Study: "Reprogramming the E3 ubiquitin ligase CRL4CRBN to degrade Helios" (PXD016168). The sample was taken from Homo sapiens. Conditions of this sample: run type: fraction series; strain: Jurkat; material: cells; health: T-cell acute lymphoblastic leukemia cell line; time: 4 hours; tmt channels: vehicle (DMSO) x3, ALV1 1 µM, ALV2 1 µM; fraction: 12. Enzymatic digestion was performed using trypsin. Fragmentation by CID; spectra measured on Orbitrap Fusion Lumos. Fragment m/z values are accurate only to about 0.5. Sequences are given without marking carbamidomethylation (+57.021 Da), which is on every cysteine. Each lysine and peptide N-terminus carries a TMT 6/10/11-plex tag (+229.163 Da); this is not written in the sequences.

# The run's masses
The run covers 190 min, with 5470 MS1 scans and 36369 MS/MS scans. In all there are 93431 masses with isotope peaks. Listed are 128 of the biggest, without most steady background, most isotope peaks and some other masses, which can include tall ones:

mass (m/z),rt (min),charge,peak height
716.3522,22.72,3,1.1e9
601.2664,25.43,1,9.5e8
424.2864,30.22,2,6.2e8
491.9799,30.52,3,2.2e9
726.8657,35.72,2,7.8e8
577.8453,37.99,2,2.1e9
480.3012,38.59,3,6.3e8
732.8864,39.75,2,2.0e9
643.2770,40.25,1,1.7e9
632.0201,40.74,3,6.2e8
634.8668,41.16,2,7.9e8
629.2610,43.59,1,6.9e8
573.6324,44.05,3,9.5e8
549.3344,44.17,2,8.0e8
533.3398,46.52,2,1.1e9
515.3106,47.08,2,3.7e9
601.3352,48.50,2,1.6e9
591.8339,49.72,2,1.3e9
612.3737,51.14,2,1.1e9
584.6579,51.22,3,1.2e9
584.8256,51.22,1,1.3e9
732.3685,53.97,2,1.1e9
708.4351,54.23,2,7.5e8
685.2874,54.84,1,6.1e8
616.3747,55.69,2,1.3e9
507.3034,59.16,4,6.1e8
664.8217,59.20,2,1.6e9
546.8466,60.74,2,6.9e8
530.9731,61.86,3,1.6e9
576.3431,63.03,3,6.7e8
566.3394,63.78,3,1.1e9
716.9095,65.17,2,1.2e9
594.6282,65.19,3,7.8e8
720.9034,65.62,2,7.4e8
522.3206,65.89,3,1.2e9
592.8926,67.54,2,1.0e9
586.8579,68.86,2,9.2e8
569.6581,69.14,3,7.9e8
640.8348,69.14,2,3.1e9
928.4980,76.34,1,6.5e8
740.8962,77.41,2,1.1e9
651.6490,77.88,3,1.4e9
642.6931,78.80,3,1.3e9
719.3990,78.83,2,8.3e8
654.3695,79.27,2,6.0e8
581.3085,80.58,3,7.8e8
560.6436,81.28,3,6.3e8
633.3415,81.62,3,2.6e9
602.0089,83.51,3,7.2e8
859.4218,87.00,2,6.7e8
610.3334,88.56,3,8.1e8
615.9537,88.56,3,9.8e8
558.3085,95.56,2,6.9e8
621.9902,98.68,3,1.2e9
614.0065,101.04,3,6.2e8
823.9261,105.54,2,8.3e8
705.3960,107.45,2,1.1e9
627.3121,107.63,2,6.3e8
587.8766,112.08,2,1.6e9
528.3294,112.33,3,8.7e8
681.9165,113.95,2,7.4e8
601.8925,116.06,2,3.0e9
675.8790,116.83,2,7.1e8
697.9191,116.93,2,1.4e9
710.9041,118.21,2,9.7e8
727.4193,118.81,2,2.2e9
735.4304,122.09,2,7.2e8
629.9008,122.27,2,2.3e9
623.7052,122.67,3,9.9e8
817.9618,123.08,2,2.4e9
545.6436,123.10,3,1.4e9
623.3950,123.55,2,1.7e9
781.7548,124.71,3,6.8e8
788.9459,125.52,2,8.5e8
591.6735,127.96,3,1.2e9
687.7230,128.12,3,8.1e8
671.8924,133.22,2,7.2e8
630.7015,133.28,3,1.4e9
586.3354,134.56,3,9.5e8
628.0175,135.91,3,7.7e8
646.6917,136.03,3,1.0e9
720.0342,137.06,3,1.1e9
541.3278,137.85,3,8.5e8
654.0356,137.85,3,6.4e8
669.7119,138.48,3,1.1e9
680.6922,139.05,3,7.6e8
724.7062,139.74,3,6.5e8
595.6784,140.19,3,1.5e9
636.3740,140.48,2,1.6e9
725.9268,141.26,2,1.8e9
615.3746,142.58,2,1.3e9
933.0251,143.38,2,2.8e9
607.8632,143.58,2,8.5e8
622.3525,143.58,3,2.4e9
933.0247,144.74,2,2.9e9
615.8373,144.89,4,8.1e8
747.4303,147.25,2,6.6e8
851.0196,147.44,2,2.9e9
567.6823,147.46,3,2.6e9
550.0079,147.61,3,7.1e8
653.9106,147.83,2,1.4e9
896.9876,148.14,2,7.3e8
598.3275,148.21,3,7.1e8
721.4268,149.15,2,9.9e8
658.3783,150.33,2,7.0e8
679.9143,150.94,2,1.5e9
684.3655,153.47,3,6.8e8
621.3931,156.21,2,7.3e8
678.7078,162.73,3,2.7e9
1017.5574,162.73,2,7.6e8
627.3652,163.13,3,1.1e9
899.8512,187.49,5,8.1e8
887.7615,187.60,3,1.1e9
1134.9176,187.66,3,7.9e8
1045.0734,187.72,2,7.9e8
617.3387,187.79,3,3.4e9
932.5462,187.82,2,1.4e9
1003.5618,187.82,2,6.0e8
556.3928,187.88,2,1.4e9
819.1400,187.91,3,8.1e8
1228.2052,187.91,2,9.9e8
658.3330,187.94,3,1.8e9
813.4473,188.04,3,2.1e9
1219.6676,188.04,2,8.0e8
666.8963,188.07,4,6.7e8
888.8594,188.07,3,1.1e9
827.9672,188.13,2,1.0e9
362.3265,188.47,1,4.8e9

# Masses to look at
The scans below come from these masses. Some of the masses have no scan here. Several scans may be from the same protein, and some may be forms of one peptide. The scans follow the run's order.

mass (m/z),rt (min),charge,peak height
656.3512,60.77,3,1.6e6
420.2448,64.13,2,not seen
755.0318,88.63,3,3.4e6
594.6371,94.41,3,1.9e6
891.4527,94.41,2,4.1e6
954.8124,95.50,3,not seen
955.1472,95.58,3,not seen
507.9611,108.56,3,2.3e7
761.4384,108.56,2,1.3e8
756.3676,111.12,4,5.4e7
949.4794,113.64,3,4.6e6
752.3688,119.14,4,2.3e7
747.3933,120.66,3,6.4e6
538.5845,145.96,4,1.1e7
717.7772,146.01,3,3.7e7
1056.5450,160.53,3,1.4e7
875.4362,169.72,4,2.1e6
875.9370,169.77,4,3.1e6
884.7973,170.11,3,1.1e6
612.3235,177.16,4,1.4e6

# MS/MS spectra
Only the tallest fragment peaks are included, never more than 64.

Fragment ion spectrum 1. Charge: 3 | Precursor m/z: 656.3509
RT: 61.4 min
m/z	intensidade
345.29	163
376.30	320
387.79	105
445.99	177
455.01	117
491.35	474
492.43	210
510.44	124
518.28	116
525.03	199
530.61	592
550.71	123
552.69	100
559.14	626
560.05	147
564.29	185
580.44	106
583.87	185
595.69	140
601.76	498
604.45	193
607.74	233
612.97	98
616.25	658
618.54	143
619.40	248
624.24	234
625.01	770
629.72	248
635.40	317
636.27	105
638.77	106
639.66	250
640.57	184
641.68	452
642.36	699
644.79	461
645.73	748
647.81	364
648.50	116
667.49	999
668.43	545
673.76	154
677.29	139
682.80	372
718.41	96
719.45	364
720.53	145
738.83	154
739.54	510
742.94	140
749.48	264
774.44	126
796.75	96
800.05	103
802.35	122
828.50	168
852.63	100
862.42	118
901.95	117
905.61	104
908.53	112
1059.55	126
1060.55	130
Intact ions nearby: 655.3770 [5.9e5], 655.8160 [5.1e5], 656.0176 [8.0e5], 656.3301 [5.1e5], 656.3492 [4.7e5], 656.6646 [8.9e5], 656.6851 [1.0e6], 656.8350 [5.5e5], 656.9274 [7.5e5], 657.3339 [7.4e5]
Proposed peptides: {"SDSGTAAQTSLDIDK": "probable"}
Source protein: BRCA1-A complex subunit RAP80 (UIMC1, Q96RL1)
Fragment matches:
* 376.30 = y1 +K
* 491.35 = y2 +D
* 604.45 = y3 +I
* 719.45 = y4 +D
* 645.73 = y10^2+
* 677.29 = b5
* 525.03 = b9^2+
* 625.01 = b11^2+ +SL
* 682.80 = b12^2+ +D
* 738.83 = b13^2+ +I
* 796.75 = b14^2+ +D
* 492.43 = y2 iso1
* 720.53 = y4 iso1

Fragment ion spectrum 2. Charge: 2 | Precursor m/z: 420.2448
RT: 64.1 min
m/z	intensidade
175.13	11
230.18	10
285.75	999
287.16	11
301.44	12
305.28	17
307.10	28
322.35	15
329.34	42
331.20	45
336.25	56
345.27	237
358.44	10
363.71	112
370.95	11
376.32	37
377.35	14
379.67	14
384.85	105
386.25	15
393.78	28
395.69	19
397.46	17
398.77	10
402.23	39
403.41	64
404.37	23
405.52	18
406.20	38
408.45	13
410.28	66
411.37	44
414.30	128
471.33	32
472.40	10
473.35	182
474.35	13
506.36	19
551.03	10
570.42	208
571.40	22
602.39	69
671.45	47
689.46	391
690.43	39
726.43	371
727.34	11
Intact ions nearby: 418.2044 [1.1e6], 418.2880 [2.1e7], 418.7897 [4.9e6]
Proposed peptides: none found

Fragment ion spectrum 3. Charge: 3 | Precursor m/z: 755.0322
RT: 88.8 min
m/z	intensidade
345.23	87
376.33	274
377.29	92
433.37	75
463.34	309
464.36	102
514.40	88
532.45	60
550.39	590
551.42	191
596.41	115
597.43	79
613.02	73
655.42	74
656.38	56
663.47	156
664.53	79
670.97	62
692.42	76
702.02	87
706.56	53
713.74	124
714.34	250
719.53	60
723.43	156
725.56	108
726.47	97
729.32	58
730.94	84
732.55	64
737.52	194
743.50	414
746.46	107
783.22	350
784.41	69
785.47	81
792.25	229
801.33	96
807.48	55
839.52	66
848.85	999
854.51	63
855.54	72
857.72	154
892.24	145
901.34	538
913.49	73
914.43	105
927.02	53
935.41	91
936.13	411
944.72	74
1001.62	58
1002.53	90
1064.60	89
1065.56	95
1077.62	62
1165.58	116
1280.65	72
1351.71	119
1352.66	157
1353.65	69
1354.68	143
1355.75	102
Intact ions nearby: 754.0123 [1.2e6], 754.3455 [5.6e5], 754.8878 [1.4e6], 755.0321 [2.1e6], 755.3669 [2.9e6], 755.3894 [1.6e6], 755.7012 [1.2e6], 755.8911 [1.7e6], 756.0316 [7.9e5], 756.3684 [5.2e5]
Proposed peptides: {"FSDLDEQCDSSSLSSK": "secure"}
Source protein: Zinc finger protein 40 (HIVEP1, P15822)
Fragment matches:
* 376.33 = y1 +K
* 463.34 = y2 +S
* 550.39 = y3 +S
* 663.47 = y4 +L
* 692.42 = b4
* 807.48 = b5 +D
* 1064.60 = b7 +EQ
* 613.02 = b8^2+ +C
* 713.74 = b10^2+ +DS
* 801.33 = b12^2+ +SS
* 857.72 = b13^2+ +L
* 901.34 = b14^2+ +S
* 532.45 = y3-H2O
* 732.55 = y5-H2O
* 655.42 = y10-H2O^2+
* 848.85 = b13-H2O^2+ or b13-NH3^2+
* 551.42 = y3 iso1

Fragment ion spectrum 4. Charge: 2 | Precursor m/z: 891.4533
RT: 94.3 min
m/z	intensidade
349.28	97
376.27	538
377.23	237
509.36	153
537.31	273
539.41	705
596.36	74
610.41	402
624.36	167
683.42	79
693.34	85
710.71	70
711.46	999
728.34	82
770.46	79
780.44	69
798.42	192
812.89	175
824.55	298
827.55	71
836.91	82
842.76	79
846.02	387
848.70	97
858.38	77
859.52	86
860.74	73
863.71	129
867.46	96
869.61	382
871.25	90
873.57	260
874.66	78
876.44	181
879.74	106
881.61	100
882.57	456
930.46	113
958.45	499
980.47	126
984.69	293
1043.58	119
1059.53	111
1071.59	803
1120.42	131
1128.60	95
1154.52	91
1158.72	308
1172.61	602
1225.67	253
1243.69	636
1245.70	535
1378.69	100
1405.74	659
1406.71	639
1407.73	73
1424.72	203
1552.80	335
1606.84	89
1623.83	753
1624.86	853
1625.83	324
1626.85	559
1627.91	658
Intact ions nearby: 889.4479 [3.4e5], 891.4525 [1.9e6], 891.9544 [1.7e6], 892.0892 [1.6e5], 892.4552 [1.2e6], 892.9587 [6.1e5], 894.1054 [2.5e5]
Proposed peptides: {"FCSSSCITAYK": "secure"}
Source protein: Zinc finger MYM-type protein 4 (ZMYM4, Q5VZL5)
Fragment matches:
* 376.27 = y1 +K
* 539.41 = y2 +Y
* 610.41 = y3 +A
* 711.46 = y4 +T
* 824.55 = y5 +I
* 984.69 = y6 +C
* 1071.59 = y7 +S
* 1158.72 = y8 +S
* 1245.70 = y9 +S
* 1405.74 = y10 +C
* 537.31 = b2 +FC
* 624.36 = b3 +S
* 798.42 = b5 +SS
* 958.45 = b6 +C
* 1172.61 = b8 +IT
* 1243.69 = b9 +A
* 693.34 = b4-H2O
* 780.44 = b5-H2O
* 1154.52 = b8-H2O
* 1225.67 = b9-H2O
* 349.28 = a1
* 509.36 = a2
* 596.36 = a3
* 683.42 = a4
* 770.46 = a5
* 930.46 = a6
* 1043.58 = a7
* 1378.69 = a10
* 882.57 = p-H2O^2+

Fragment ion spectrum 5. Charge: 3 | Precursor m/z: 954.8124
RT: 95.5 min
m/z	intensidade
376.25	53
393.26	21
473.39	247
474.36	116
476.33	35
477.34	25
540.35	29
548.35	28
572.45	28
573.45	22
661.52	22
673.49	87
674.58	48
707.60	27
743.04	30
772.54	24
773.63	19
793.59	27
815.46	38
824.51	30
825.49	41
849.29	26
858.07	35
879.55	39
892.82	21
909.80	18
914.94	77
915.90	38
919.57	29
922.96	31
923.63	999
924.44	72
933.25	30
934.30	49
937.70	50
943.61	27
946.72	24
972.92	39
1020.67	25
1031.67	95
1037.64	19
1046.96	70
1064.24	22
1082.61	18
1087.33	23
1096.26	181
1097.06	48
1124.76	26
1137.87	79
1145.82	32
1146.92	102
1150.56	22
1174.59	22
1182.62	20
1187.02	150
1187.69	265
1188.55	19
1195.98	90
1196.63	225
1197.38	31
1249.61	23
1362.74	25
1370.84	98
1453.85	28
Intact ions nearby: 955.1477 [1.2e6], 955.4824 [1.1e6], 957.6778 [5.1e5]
Proposed peptides: {"QSHLEPDTFEATQDDM[Oxidation]VTVPK": "secure"}
Source protein: SH2 domain-containing protein 3C (SH2D3C, Q8N5H7)
Fragment matches:
* 376.25 = y1 +K
* 473.39 = y2 +P
* 572.45 = y3 +V
* 673.49 = y4 +T
* 772.54 = y5 +V
* 919.57 = y6 +M[Oxidation]
* 824.51 = b5
* 707.60 = b10^2+
* 743.04 = b11^2+ +A
* 793.59 = b12^2+ +T
* 914.94 = b14^2+ +QD
* 1195.98 = b19^2+
* 1187.02 = b19-H2O^2+ or b19-NH3^2+
* 674.58 = y4 iso1

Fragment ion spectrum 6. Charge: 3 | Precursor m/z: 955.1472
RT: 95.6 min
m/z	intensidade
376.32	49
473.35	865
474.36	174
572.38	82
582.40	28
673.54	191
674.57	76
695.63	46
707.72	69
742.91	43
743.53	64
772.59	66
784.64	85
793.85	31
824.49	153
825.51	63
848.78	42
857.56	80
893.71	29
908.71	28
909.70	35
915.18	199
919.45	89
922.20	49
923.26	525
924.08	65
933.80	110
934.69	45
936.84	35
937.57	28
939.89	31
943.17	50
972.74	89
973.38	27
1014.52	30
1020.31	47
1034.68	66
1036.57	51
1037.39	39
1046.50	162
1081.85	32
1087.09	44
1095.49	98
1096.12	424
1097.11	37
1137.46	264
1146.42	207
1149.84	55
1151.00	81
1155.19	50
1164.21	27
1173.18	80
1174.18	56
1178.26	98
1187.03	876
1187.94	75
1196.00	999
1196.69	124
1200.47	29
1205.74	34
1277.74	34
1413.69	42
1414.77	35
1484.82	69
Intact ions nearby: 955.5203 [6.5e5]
Proposed peptides: {"QSHLEPDTFEATQDDM[Oxidation]VTVPK with an M+1 precursor": "secure"}
Source protein: SH2 domain-containing protein 3C (SH2D3C, Q8N5H7)
Fragment matches:
* 376.32 = y1 +K
* 473.35 = y2 +P
* 572.38 = y3 +V
* 673.54 = y4 +T
* 772.59 = y5 +V
* 919.45 = y6 +M[Oxidation]
* 1034.68 = y7 +D
* 1277.74 = y9 +QD
* 582.40 = b3 +QSH
* 824.49 = b5 +LE
* 1036.57 = b7 +PD
* 1413.69 = b10 +TFE
* 1484.82 = b11 +A
* 742.91 = b11^2+
* 857.56 = b13^2+ +TQ
* 915.18 = b14^2+ +D
* 972.74 = b15^2+ +D
* 1095.49 = b17^2+ +M[Oxidation]V
* 1146.42 = b18^2+ +T
* 1196.00 = b19^2+ +V
* 784.64 = b12-H2O^2+
* 1187.03 = b19-H2O^2+ or b19-NH3^2+
* 474.36 = y2 iso1
* 674.57 = y4 iso1
* 825.51 = b5 iso1
* 1037.39 = b7 iso1
* 1414.77 = b10 iso1

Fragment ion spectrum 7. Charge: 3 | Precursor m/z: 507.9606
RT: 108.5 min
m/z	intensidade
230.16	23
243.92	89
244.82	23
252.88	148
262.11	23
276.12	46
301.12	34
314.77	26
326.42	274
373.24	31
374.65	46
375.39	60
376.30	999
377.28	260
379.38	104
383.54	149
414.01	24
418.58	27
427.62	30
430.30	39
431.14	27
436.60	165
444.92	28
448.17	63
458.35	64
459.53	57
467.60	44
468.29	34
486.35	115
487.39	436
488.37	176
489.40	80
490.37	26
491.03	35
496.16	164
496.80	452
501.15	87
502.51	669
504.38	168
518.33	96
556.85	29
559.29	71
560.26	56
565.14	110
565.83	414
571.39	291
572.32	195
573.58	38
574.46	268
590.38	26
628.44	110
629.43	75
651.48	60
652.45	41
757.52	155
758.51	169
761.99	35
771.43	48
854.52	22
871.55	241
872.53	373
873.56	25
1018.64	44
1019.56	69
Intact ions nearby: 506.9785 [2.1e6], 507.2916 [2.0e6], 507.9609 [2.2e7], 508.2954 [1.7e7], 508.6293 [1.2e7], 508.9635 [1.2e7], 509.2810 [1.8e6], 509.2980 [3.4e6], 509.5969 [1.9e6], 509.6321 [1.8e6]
Proposed peptides: {"DLLGENFQK": "secure"}
Source protein: E3 ubiquitin-protein ligase ZNF598 (ZNF598, Q86UK7)
Fragment matches:
* 376.30 = y1 +K
* 504.38 = y2 +Q
* 252.88 = y2^2+
* 651.48 = y3 +F
* 326.42 = y3^2+
* 383.54 = y4^2+ +N
* 458.35 = b2 +DL
* 571.39 = b3 +L
* 628.44 = b4 +G
* 314.77 = b4^2+
* 757.52 = b5 +E
* 379.38 = b5^2+
* 871.55 = b6 +N
* 436.60 = b6^2+
* 1018.64 = b7 +F
* 486.35 = y2-H2O
* 487.39 = y2-NH3
* 854.52 = b6-NH3
* 565.14 = b8-H2O^2+
* 430.30 = a2
* 377.28 = y1 iso1
* 488.37 = y2-NH3 iso1

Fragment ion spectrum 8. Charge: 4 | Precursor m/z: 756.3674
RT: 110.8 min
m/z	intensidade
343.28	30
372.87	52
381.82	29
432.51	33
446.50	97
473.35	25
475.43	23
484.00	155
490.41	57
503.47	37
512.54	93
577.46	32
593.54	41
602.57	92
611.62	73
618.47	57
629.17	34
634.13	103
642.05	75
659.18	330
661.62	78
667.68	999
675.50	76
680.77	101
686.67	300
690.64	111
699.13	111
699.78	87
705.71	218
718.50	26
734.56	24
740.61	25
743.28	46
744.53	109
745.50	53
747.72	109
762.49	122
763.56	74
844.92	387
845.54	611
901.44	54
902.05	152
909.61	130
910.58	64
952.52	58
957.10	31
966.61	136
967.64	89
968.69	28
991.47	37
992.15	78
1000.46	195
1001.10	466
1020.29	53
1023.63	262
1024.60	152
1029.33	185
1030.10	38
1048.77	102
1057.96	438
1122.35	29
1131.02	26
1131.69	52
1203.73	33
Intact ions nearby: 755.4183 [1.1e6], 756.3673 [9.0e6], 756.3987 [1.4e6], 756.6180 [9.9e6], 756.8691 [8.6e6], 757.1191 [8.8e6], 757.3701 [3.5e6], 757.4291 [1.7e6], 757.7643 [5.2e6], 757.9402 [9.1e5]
Proposed peptides: {"IFQGSFGGPTLYENPHYQSPNM[Oxidation]HR": "secure"}
Source protein: Ribosome biogenesis protein BRX1 homolog (BRIX1, Q8TDN6)
Fragment matches:
* 642.05 = y10^2+
* 699.13 = y11^2+ +N
* 844.92 = y13^2+ +YE
* 901.44 = y14^2+ +L
* 1000.46 = y16^2+ +PT
* 667.68 = y16^3+
* 1029.33 = y17^2+ +G
* 686.67 = y17^3+
* 1057.96 = y18^2+ +G
* 705.71 = y18^3+
* 1131.02 = y19^2+ +F
* 343.28 = b1 +I
* 490.41 = b2 +F
* 618.47 = b3 +Q
* 675.50 = b4 +G
* 762.49 = b5 +S
* 909.61 = b6 +F
* 966.61 = b7 +G
* 484.00 = b7^2+
* 1023.63 = b8 +G
* 512.54 = b8^2+
* 744.53 = b5-H2O
* 1203.73 = b10-H2O
* 734.56 = a5
* 967.64 = b7 iso1
* 1024.60 = b8 iso1

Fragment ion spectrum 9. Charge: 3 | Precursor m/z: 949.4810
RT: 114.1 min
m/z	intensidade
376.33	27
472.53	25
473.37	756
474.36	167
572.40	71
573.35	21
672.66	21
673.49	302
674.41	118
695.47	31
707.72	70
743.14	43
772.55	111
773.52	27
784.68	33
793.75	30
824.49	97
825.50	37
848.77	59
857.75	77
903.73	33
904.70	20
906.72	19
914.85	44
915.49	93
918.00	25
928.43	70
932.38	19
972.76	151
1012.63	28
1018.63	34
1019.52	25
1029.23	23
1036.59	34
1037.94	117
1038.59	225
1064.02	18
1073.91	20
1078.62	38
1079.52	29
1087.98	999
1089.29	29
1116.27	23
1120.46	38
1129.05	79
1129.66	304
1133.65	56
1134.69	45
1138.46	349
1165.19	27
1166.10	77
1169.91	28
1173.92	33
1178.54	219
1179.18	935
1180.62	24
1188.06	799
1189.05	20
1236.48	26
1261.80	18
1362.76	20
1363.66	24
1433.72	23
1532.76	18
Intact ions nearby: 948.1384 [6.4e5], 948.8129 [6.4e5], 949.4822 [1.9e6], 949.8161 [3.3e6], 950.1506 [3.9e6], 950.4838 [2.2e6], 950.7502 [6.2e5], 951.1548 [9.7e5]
Against scan 5, the neutral mass is about 15.99 Da lighter. Recurring here: that scan's b5, b11^2+, y1, y2, y3, y4 and y5. Shifted by that mass: that scan's y6 to 903.73.
Proposed peptides: {"QSHLEPDTFEATQDDMVTVPK": "secure"}
Source protein: SH2 domain-containing protein 3C (SH2D3C, Q8N5H7)
Fragment matches:
* 376.33 = y1 +K
* 473.37 = y2 +P
* 572.40 = y3 +V
* 673.49 = y4 +T
* 772.55 = y5 +V
* 903.73 = y6 +M
* 1018.63 = y7 +D
* 1133.65 = y8 +D
* 1362.76 = y10 +TQ
* 1433.72 = y11 +A
* 695.47 = b4
* 824.49 = b5 +E
* 1036.59 = b7 +PD
* 743.14 = b11^2+
* 972.76 = b15^2+
* 1037.94 = b16^2+ +M
* 1087.98 = b17^2+ +V
* 1138.46 = b18^2+ +T
* 1078.62 = b17-H2O^2+
* 1129.05 = b18-H2O^2+
* 1178.54 = b19-H2O^2+
* 474.36 = y2 iso1
* 573.35 = y3 iso1
* 674.41 = y4 iso1
* 773.52 = y5 iso1
* 825.50 = b5 iso1
* 904.70 = y6 iso1
* 1134.69 = y8 iso1

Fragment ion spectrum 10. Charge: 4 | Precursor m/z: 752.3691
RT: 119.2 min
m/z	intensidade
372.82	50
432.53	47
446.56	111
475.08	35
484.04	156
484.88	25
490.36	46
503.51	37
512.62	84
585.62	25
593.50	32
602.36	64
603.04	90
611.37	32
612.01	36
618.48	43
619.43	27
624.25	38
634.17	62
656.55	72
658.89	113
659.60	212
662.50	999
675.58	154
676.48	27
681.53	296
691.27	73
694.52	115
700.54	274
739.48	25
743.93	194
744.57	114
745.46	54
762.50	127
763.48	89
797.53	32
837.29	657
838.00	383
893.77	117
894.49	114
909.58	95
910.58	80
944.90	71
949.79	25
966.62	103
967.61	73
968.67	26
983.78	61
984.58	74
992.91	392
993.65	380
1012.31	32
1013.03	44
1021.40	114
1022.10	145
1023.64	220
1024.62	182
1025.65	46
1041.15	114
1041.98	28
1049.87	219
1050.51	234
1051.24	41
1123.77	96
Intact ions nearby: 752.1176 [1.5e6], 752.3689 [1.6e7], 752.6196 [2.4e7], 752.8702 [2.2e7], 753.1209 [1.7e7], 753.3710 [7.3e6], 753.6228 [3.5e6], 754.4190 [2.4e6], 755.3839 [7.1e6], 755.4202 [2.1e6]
Relative to scan 8, the neutral mass is about 15.99 Da lighter. Shared peaks include scan 8's b2, b3, b4, b5, b6, b7, b7^2+ and b8. Shifted by that mass, divided by the ion's charge: that scan's y13^2+ to 837.29, y14^2+ to 893.77, y16^2+ to 992.91, y17^2+ to 1021.40, y18^2+ to 1049.87.
Proposed peptides: {"IFQGSFGGPTLYENPHYQSPNMHR": "secure"}
Source protein: Ribosome biogenesis protein BRX1 homolog (BRIX1, Q8TDN6)
Fragment matches:
* 837.29 = y13^2+
* 893.77 = y14^2+ +L
* 992.91 = y16^2+ +PT
* 1021.40 = y17^2+ +G
* 1049.87 = y18^2+ +G
* 490.36 = b2 +IF
* 618.48 = b3 +Q
* 675.58 = b4 +G
* 762.50 = b5 +S
* 909.58 = b6 +F
* 966.62 = b7 +G
* 484.04 = b7^2+
* 1023.64 = b8 +G
* 744.57 = b5-H2O
* 676.48 = b4 iso1
* 967.61 = b7 iso1
* 1024.62 = b8 iso1

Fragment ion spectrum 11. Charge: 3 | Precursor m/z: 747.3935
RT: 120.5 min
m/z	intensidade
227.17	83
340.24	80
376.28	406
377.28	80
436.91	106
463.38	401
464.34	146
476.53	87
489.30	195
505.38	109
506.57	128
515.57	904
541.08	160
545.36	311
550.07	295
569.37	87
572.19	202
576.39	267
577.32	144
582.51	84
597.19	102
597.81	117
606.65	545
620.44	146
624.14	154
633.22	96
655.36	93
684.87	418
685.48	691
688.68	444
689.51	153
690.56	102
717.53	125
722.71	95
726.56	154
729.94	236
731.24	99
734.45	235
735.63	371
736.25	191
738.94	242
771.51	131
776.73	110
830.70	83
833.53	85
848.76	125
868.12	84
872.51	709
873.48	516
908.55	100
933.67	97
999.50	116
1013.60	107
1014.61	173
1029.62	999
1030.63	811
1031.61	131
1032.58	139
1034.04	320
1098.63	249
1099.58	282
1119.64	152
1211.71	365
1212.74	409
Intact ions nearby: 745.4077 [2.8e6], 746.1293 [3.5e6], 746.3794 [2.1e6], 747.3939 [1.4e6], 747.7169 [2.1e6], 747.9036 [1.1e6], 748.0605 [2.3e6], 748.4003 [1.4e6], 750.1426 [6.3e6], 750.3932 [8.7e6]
Proposed peptides: {"SEVPETPEIPNELSSNIR": "probable"}
Source protein: TRAF3-interacting protein 1 (TRAF3IP1, Q8TDR0)
Fragment matches:
* 489.30 = y4
* 576.39 = y5 +S
* 689.51 = y6 +L
* 1029.62 = y9 +PNE
* 515.57 = y9^2+
* 572.19 = y10^2+ +I
* 684.87 = y12^2+ +PE
* 735.63 = y13^2+ +T
* 848.76 = y15^2+ +PE
* 545.36 = b3 +SEV
* 771.51 = b5 +PE
* 872.51 = b6 +T
* 1098.63 = b8 +PE
* 1211.71 = b9 +I
* 606.65 = b9^2+
* 776.73 = b12^2+ +PNE
* 726.56 = y13-H2O^2+
* 1030.63 = y9 iso1

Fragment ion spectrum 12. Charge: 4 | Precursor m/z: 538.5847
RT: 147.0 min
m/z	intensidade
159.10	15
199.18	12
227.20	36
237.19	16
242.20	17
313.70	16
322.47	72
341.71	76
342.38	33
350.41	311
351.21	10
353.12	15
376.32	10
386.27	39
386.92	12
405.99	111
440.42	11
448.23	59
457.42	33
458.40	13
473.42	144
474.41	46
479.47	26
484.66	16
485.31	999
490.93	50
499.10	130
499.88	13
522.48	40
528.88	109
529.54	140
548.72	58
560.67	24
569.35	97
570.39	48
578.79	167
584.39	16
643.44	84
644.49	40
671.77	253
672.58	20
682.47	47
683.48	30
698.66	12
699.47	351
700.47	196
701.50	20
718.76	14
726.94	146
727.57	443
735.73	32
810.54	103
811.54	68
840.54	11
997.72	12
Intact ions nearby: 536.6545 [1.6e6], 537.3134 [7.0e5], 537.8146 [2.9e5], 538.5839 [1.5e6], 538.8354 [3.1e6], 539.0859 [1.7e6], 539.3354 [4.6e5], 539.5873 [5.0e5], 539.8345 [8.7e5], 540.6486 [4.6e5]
Proposed peptides: {"PIEIQWVKPEPK": "secure"}
Source protein: Ribosome biogenesis protein BRX1 homolog (BRIX1, Q8TDN6)
Fragment matches:
* 473.42 = y2 +PK
* 699.47 = y4 +PE
* 350.41 = y4^2+
* 528.88 = y5^2+ +K
* 578.79 = y6^2+ +V
* 671.77 = y7^2+ +W
* 735.73 = y8^2+ +Q
* 569.35 = b3 +PIE
* 810.54 = b5 +IQ
* 405.99 = b5^2+
* 499.10 = b6^2+ +W
* 474.41 = y2 iso1
* 570.39 = b3 iso1
* 700.47 = y4 iso1
* 811.54 = b5 iso1

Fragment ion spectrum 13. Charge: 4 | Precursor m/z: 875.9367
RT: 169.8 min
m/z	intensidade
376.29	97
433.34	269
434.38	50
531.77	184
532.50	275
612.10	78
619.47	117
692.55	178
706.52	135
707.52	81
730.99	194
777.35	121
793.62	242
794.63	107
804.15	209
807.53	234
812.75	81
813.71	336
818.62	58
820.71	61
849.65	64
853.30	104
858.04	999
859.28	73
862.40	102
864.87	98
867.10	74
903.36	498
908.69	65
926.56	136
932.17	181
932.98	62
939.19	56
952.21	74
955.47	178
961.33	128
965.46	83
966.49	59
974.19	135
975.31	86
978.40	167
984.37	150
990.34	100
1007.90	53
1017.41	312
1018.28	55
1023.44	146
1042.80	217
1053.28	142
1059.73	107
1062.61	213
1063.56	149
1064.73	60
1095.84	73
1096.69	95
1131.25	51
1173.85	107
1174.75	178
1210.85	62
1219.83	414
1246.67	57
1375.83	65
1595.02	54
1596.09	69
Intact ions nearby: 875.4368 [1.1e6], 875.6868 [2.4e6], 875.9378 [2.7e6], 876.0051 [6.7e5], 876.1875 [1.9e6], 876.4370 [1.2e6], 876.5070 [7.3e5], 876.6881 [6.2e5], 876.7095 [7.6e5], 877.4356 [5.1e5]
Proposed peptides: {"LPCTTLCQVLHAVSHQDSCPGDSSSVGK with an M+2 precursor": "probable"}
Source protein: Elongator complex protein 5 (ELP5, Q8TE02)
Fragment matches:
* 376.29 = y1 +K
* 433.34 = y2 +G
* 532.50 = y3 +V
* 619.47 = y4 +S
* 706.52 = y5 +S
* 793.62 = y6 +S
* 908.69 = y7 +D
* 1062.61 = y9 +PG
* 531.77 = y9^2+
* 612.10 = y10^2+ +C
* 1042.80 = y18^2+
* 1053.28 = y27^3+
* 812.75 = b12^2+
* 692.55 = b16^3+
* 1095.84 = b17^2+ +D
* 730.99 = b17^3+
* 864.87 = b21^3+
* 932.17 = b23^3+ +DS
* 777.35 = b11^2+ or y13^2+
* 862.40 = y22^3+ or b13^2+
* 974.19 = y17^2+ or b15^2+
* 434.38 = y2 iso1
* 707.52 = y5 iso1
* 794.63 = y6 iso1
* 1063.56 = y9 iso1

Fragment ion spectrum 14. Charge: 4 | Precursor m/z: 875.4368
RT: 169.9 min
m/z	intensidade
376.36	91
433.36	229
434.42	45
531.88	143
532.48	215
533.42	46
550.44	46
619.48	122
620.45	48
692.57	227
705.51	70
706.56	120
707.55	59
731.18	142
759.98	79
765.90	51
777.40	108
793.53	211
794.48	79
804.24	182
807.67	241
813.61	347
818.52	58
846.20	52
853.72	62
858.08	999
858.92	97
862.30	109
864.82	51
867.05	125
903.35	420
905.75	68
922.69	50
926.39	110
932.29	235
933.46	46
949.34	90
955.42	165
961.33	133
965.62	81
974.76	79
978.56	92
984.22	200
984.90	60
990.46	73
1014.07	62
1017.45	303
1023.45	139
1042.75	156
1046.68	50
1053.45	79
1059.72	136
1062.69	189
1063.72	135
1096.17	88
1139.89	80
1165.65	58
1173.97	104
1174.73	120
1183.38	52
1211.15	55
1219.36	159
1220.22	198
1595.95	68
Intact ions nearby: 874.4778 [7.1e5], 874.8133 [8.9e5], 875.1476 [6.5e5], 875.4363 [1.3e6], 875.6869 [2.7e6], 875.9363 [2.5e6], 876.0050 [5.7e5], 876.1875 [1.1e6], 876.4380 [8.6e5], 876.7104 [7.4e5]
Proposed peptides: {"LPCTTLCQVLHAVSHQDSCPGDSSSVGK": "secure"}
Source protein: Elongator complex protein 5 (ELP5, Q8TE02)
Fragment matches:
* 376.36 = y1 +K
* 433.36 = y2 +G
* 532.48 = y3 +V
* 619.48 = y4 +S
* 706.56 = y5 +S
* 793.53 = y6 +S
* 965.62 = y8 +GD
* 1062.69 = y9 +P
* 531.88 = y9^2+
* 1042.75 = y18^2+
* 905.75 = b14^2+
* 692.57 = b16^3+ +HQ
* 1219.36 = b19^2+ +DSC
* 1595.95 = a12
* 862.30 = b13^2+ or y22^3+
* 434.42 = y2 iso1
* 533.42 = y3 iso1
* 620.45 = y4 iso1
* 707.55 = y5 iso1
* 794.48 = y6 iso1
* 1063.72 = y9 iso1

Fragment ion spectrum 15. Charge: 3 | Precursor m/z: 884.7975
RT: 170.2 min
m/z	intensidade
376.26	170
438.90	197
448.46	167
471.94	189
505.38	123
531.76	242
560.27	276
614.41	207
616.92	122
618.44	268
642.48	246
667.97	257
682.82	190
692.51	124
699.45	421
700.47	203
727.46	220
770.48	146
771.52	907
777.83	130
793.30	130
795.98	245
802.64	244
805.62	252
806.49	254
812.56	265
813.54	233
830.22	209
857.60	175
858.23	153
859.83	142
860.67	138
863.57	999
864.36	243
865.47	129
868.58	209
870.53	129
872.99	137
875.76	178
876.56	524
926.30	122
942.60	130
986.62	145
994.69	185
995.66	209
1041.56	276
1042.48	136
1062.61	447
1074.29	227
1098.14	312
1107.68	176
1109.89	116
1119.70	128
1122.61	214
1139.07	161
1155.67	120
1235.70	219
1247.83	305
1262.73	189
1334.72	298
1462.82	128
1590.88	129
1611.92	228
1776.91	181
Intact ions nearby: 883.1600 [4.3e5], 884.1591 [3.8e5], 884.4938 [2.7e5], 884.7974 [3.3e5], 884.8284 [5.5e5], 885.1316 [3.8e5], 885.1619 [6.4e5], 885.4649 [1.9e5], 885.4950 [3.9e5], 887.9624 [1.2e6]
Proposed peptides: {"ITFTDEGELVQQWPQM[Oxidation]QK": "secure"}
Source protein: Probable ATP-dependent RNA helicase DDX10 (DDX10, Q13206)
Fragment matches:
* 376.26 = y1 +K
* 876.56 = y5
* 438.90 = y5^2+
* 1062.61 = y6 +W
* 1155.67 = y17^2+
* 692.51 = b4
* 1122.61 = b8
* 1235.70 = b9 +L
* 618.44 = b9^2+
* 1334.72 = b10 +V
* 667.97 = b10^2+
* 1462.82 = b11 +Q
* 1590.88 = b12 +Q
* 795.98 = b12^2+
* 1776.91 = b13 +W
* 1139.07 = b17^2+

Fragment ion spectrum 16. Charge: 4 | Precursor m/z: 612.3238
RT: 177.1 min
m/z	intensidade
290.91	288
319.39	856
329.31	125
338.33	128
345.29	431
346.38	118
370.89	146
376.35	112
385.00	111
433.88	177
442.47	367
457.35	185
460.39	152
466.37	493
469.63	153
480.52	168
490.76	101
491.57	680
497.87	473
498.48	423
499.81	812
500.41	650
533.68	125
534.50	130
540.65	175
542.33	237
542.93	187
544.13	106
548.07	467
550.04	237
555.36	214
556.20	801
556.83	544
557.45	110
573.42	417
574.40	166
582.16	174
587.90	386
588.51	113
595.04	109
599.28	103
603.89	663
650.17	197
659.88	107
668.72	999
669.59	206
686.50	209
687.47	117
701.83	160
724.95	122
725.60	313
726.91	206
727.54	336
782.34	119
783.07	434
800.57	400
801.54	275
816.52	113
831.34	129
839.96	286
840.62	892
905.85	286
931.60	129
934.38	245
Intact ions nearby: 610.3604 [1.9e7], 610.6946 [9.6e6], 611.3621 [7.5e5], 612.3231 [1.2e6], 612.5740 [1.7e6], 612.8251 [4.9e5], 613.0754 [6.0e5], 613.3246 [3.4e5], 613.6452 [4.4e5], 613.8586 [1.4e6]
Proposed peptides: {"VHNGMDDLILDGHNILDGLR": "secure"}
Source protein: Golgi SNAP receptor complex member 2 (GOSR2, O14653)
Fragment matches:
* 345.29 = y3 +GLR
* 460.39 = y4 +D
* 573.42 = y5 +L
* 686.50 = y6 +I
* 800.57 = y7 +N
* 497.87 = y9^2+ +GH
* 668.72 = y12^2+ +ILD
* 724.95 = y13^2+ +L
* 839.96 = y15^2+ +DD
* 905.85 = y16^2+ +M
* 934.38 = y17^2+ +G
* 329.31 = b1 +V
* 466.37 = b2 +H
* 290.91 = b3^2+ +N
* 319.39 = b4^2+ +G
* 385.00 = b5^2+ +M
* 442.47 = b6^2+ +D
* 499.81 = b7^2+ +D
* 726.91 = b11^2+
* 587.90 = b14^3+ +GHN
* 555.36 = y10^2+ or y5-H2O
* 574.40 = y5 iso1
* 687.47 = y6 iso1

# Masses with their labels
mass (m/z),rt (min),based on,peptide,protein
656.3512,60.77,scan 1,SDSGTAAQTSLDIDK,UIMC1
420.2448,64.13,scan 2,not assigned,-
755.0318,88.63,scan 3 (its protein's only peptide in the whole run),FSDLDEQCDSSSLSSK,HIVEP1 (rests on one peptide)
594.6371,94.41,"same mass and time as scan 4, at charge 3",FCSSSCITAYK,ZMYM4
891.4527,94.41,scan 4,FCSSSCITAYK,ZMYM4
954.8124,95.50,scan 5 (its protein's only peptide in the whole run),QSHLEPDTFEATQDDM[Oxidation]VTVPK,SH2D3C (rests on one peptide)
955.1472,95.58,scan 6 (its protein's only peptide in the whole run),QSHLEPDTFEATQDDM[Oxidation]VTVPK with an M+1 precursor,SH2D3C (rests on one peptide)
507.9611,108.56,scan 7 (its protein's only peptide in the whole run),DLLGENFQK,ZNF598 (rests on one peptide)
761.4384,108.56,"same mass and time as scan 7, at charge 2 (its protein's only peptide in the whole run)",DLLGENFQK,ZNF598 (rests on one peptide)
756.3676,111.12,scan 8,IFQGSFGGPTLYENPHYQSPNM[Oxidation]HR,BRIX1
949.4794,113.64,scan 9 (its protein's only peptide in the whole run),QSHLEPDTFEATQDDMVTVPK,SH2D3C (rests on one peptide)
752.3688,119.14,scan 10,IFQGSFGGPTLYENPHYQSPNMHR,BRIX1
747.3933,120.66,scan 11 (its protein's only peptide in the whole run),SEVPETPEIPNELSSNIR,TRAF3IP1 (rests on one peptide)
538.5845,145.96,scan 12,PIEIQWVKPEPK,BRIX1
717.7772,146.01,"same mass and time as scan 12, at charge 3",PIEIQWVKPEPK,BRIX1
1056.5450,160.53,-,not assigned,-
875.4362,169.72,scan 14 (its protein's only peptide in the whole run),LPCTTLCQVLHAVSHQDSCPGDSSSVGK,ELP5 (rests on one peptide)
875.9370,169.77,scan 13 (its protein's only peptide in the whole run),LPCTTLCQVLHAVSHQDSCPGDSSSVGK with an M+2 precursor,ELP5 (rests on one peptide)
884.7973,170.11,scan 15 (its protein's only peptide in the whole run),ITFTDEGELVQQWPQM[Oxidation]QK,DDX10 (rests on one peptide)
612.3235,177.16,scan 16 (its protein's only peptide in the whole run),VHNGMDDLILDGHNILDGLR,GOSR2 (rests on one peptide)

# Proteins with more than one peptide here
- Scans 8, 10 and 12: 2 peptides of Ribosome biogenesis protein BRX1 homolog (BRIX1, Q8TDN6). These scans cover residues 243-266 and 315-326 of its 353 residues.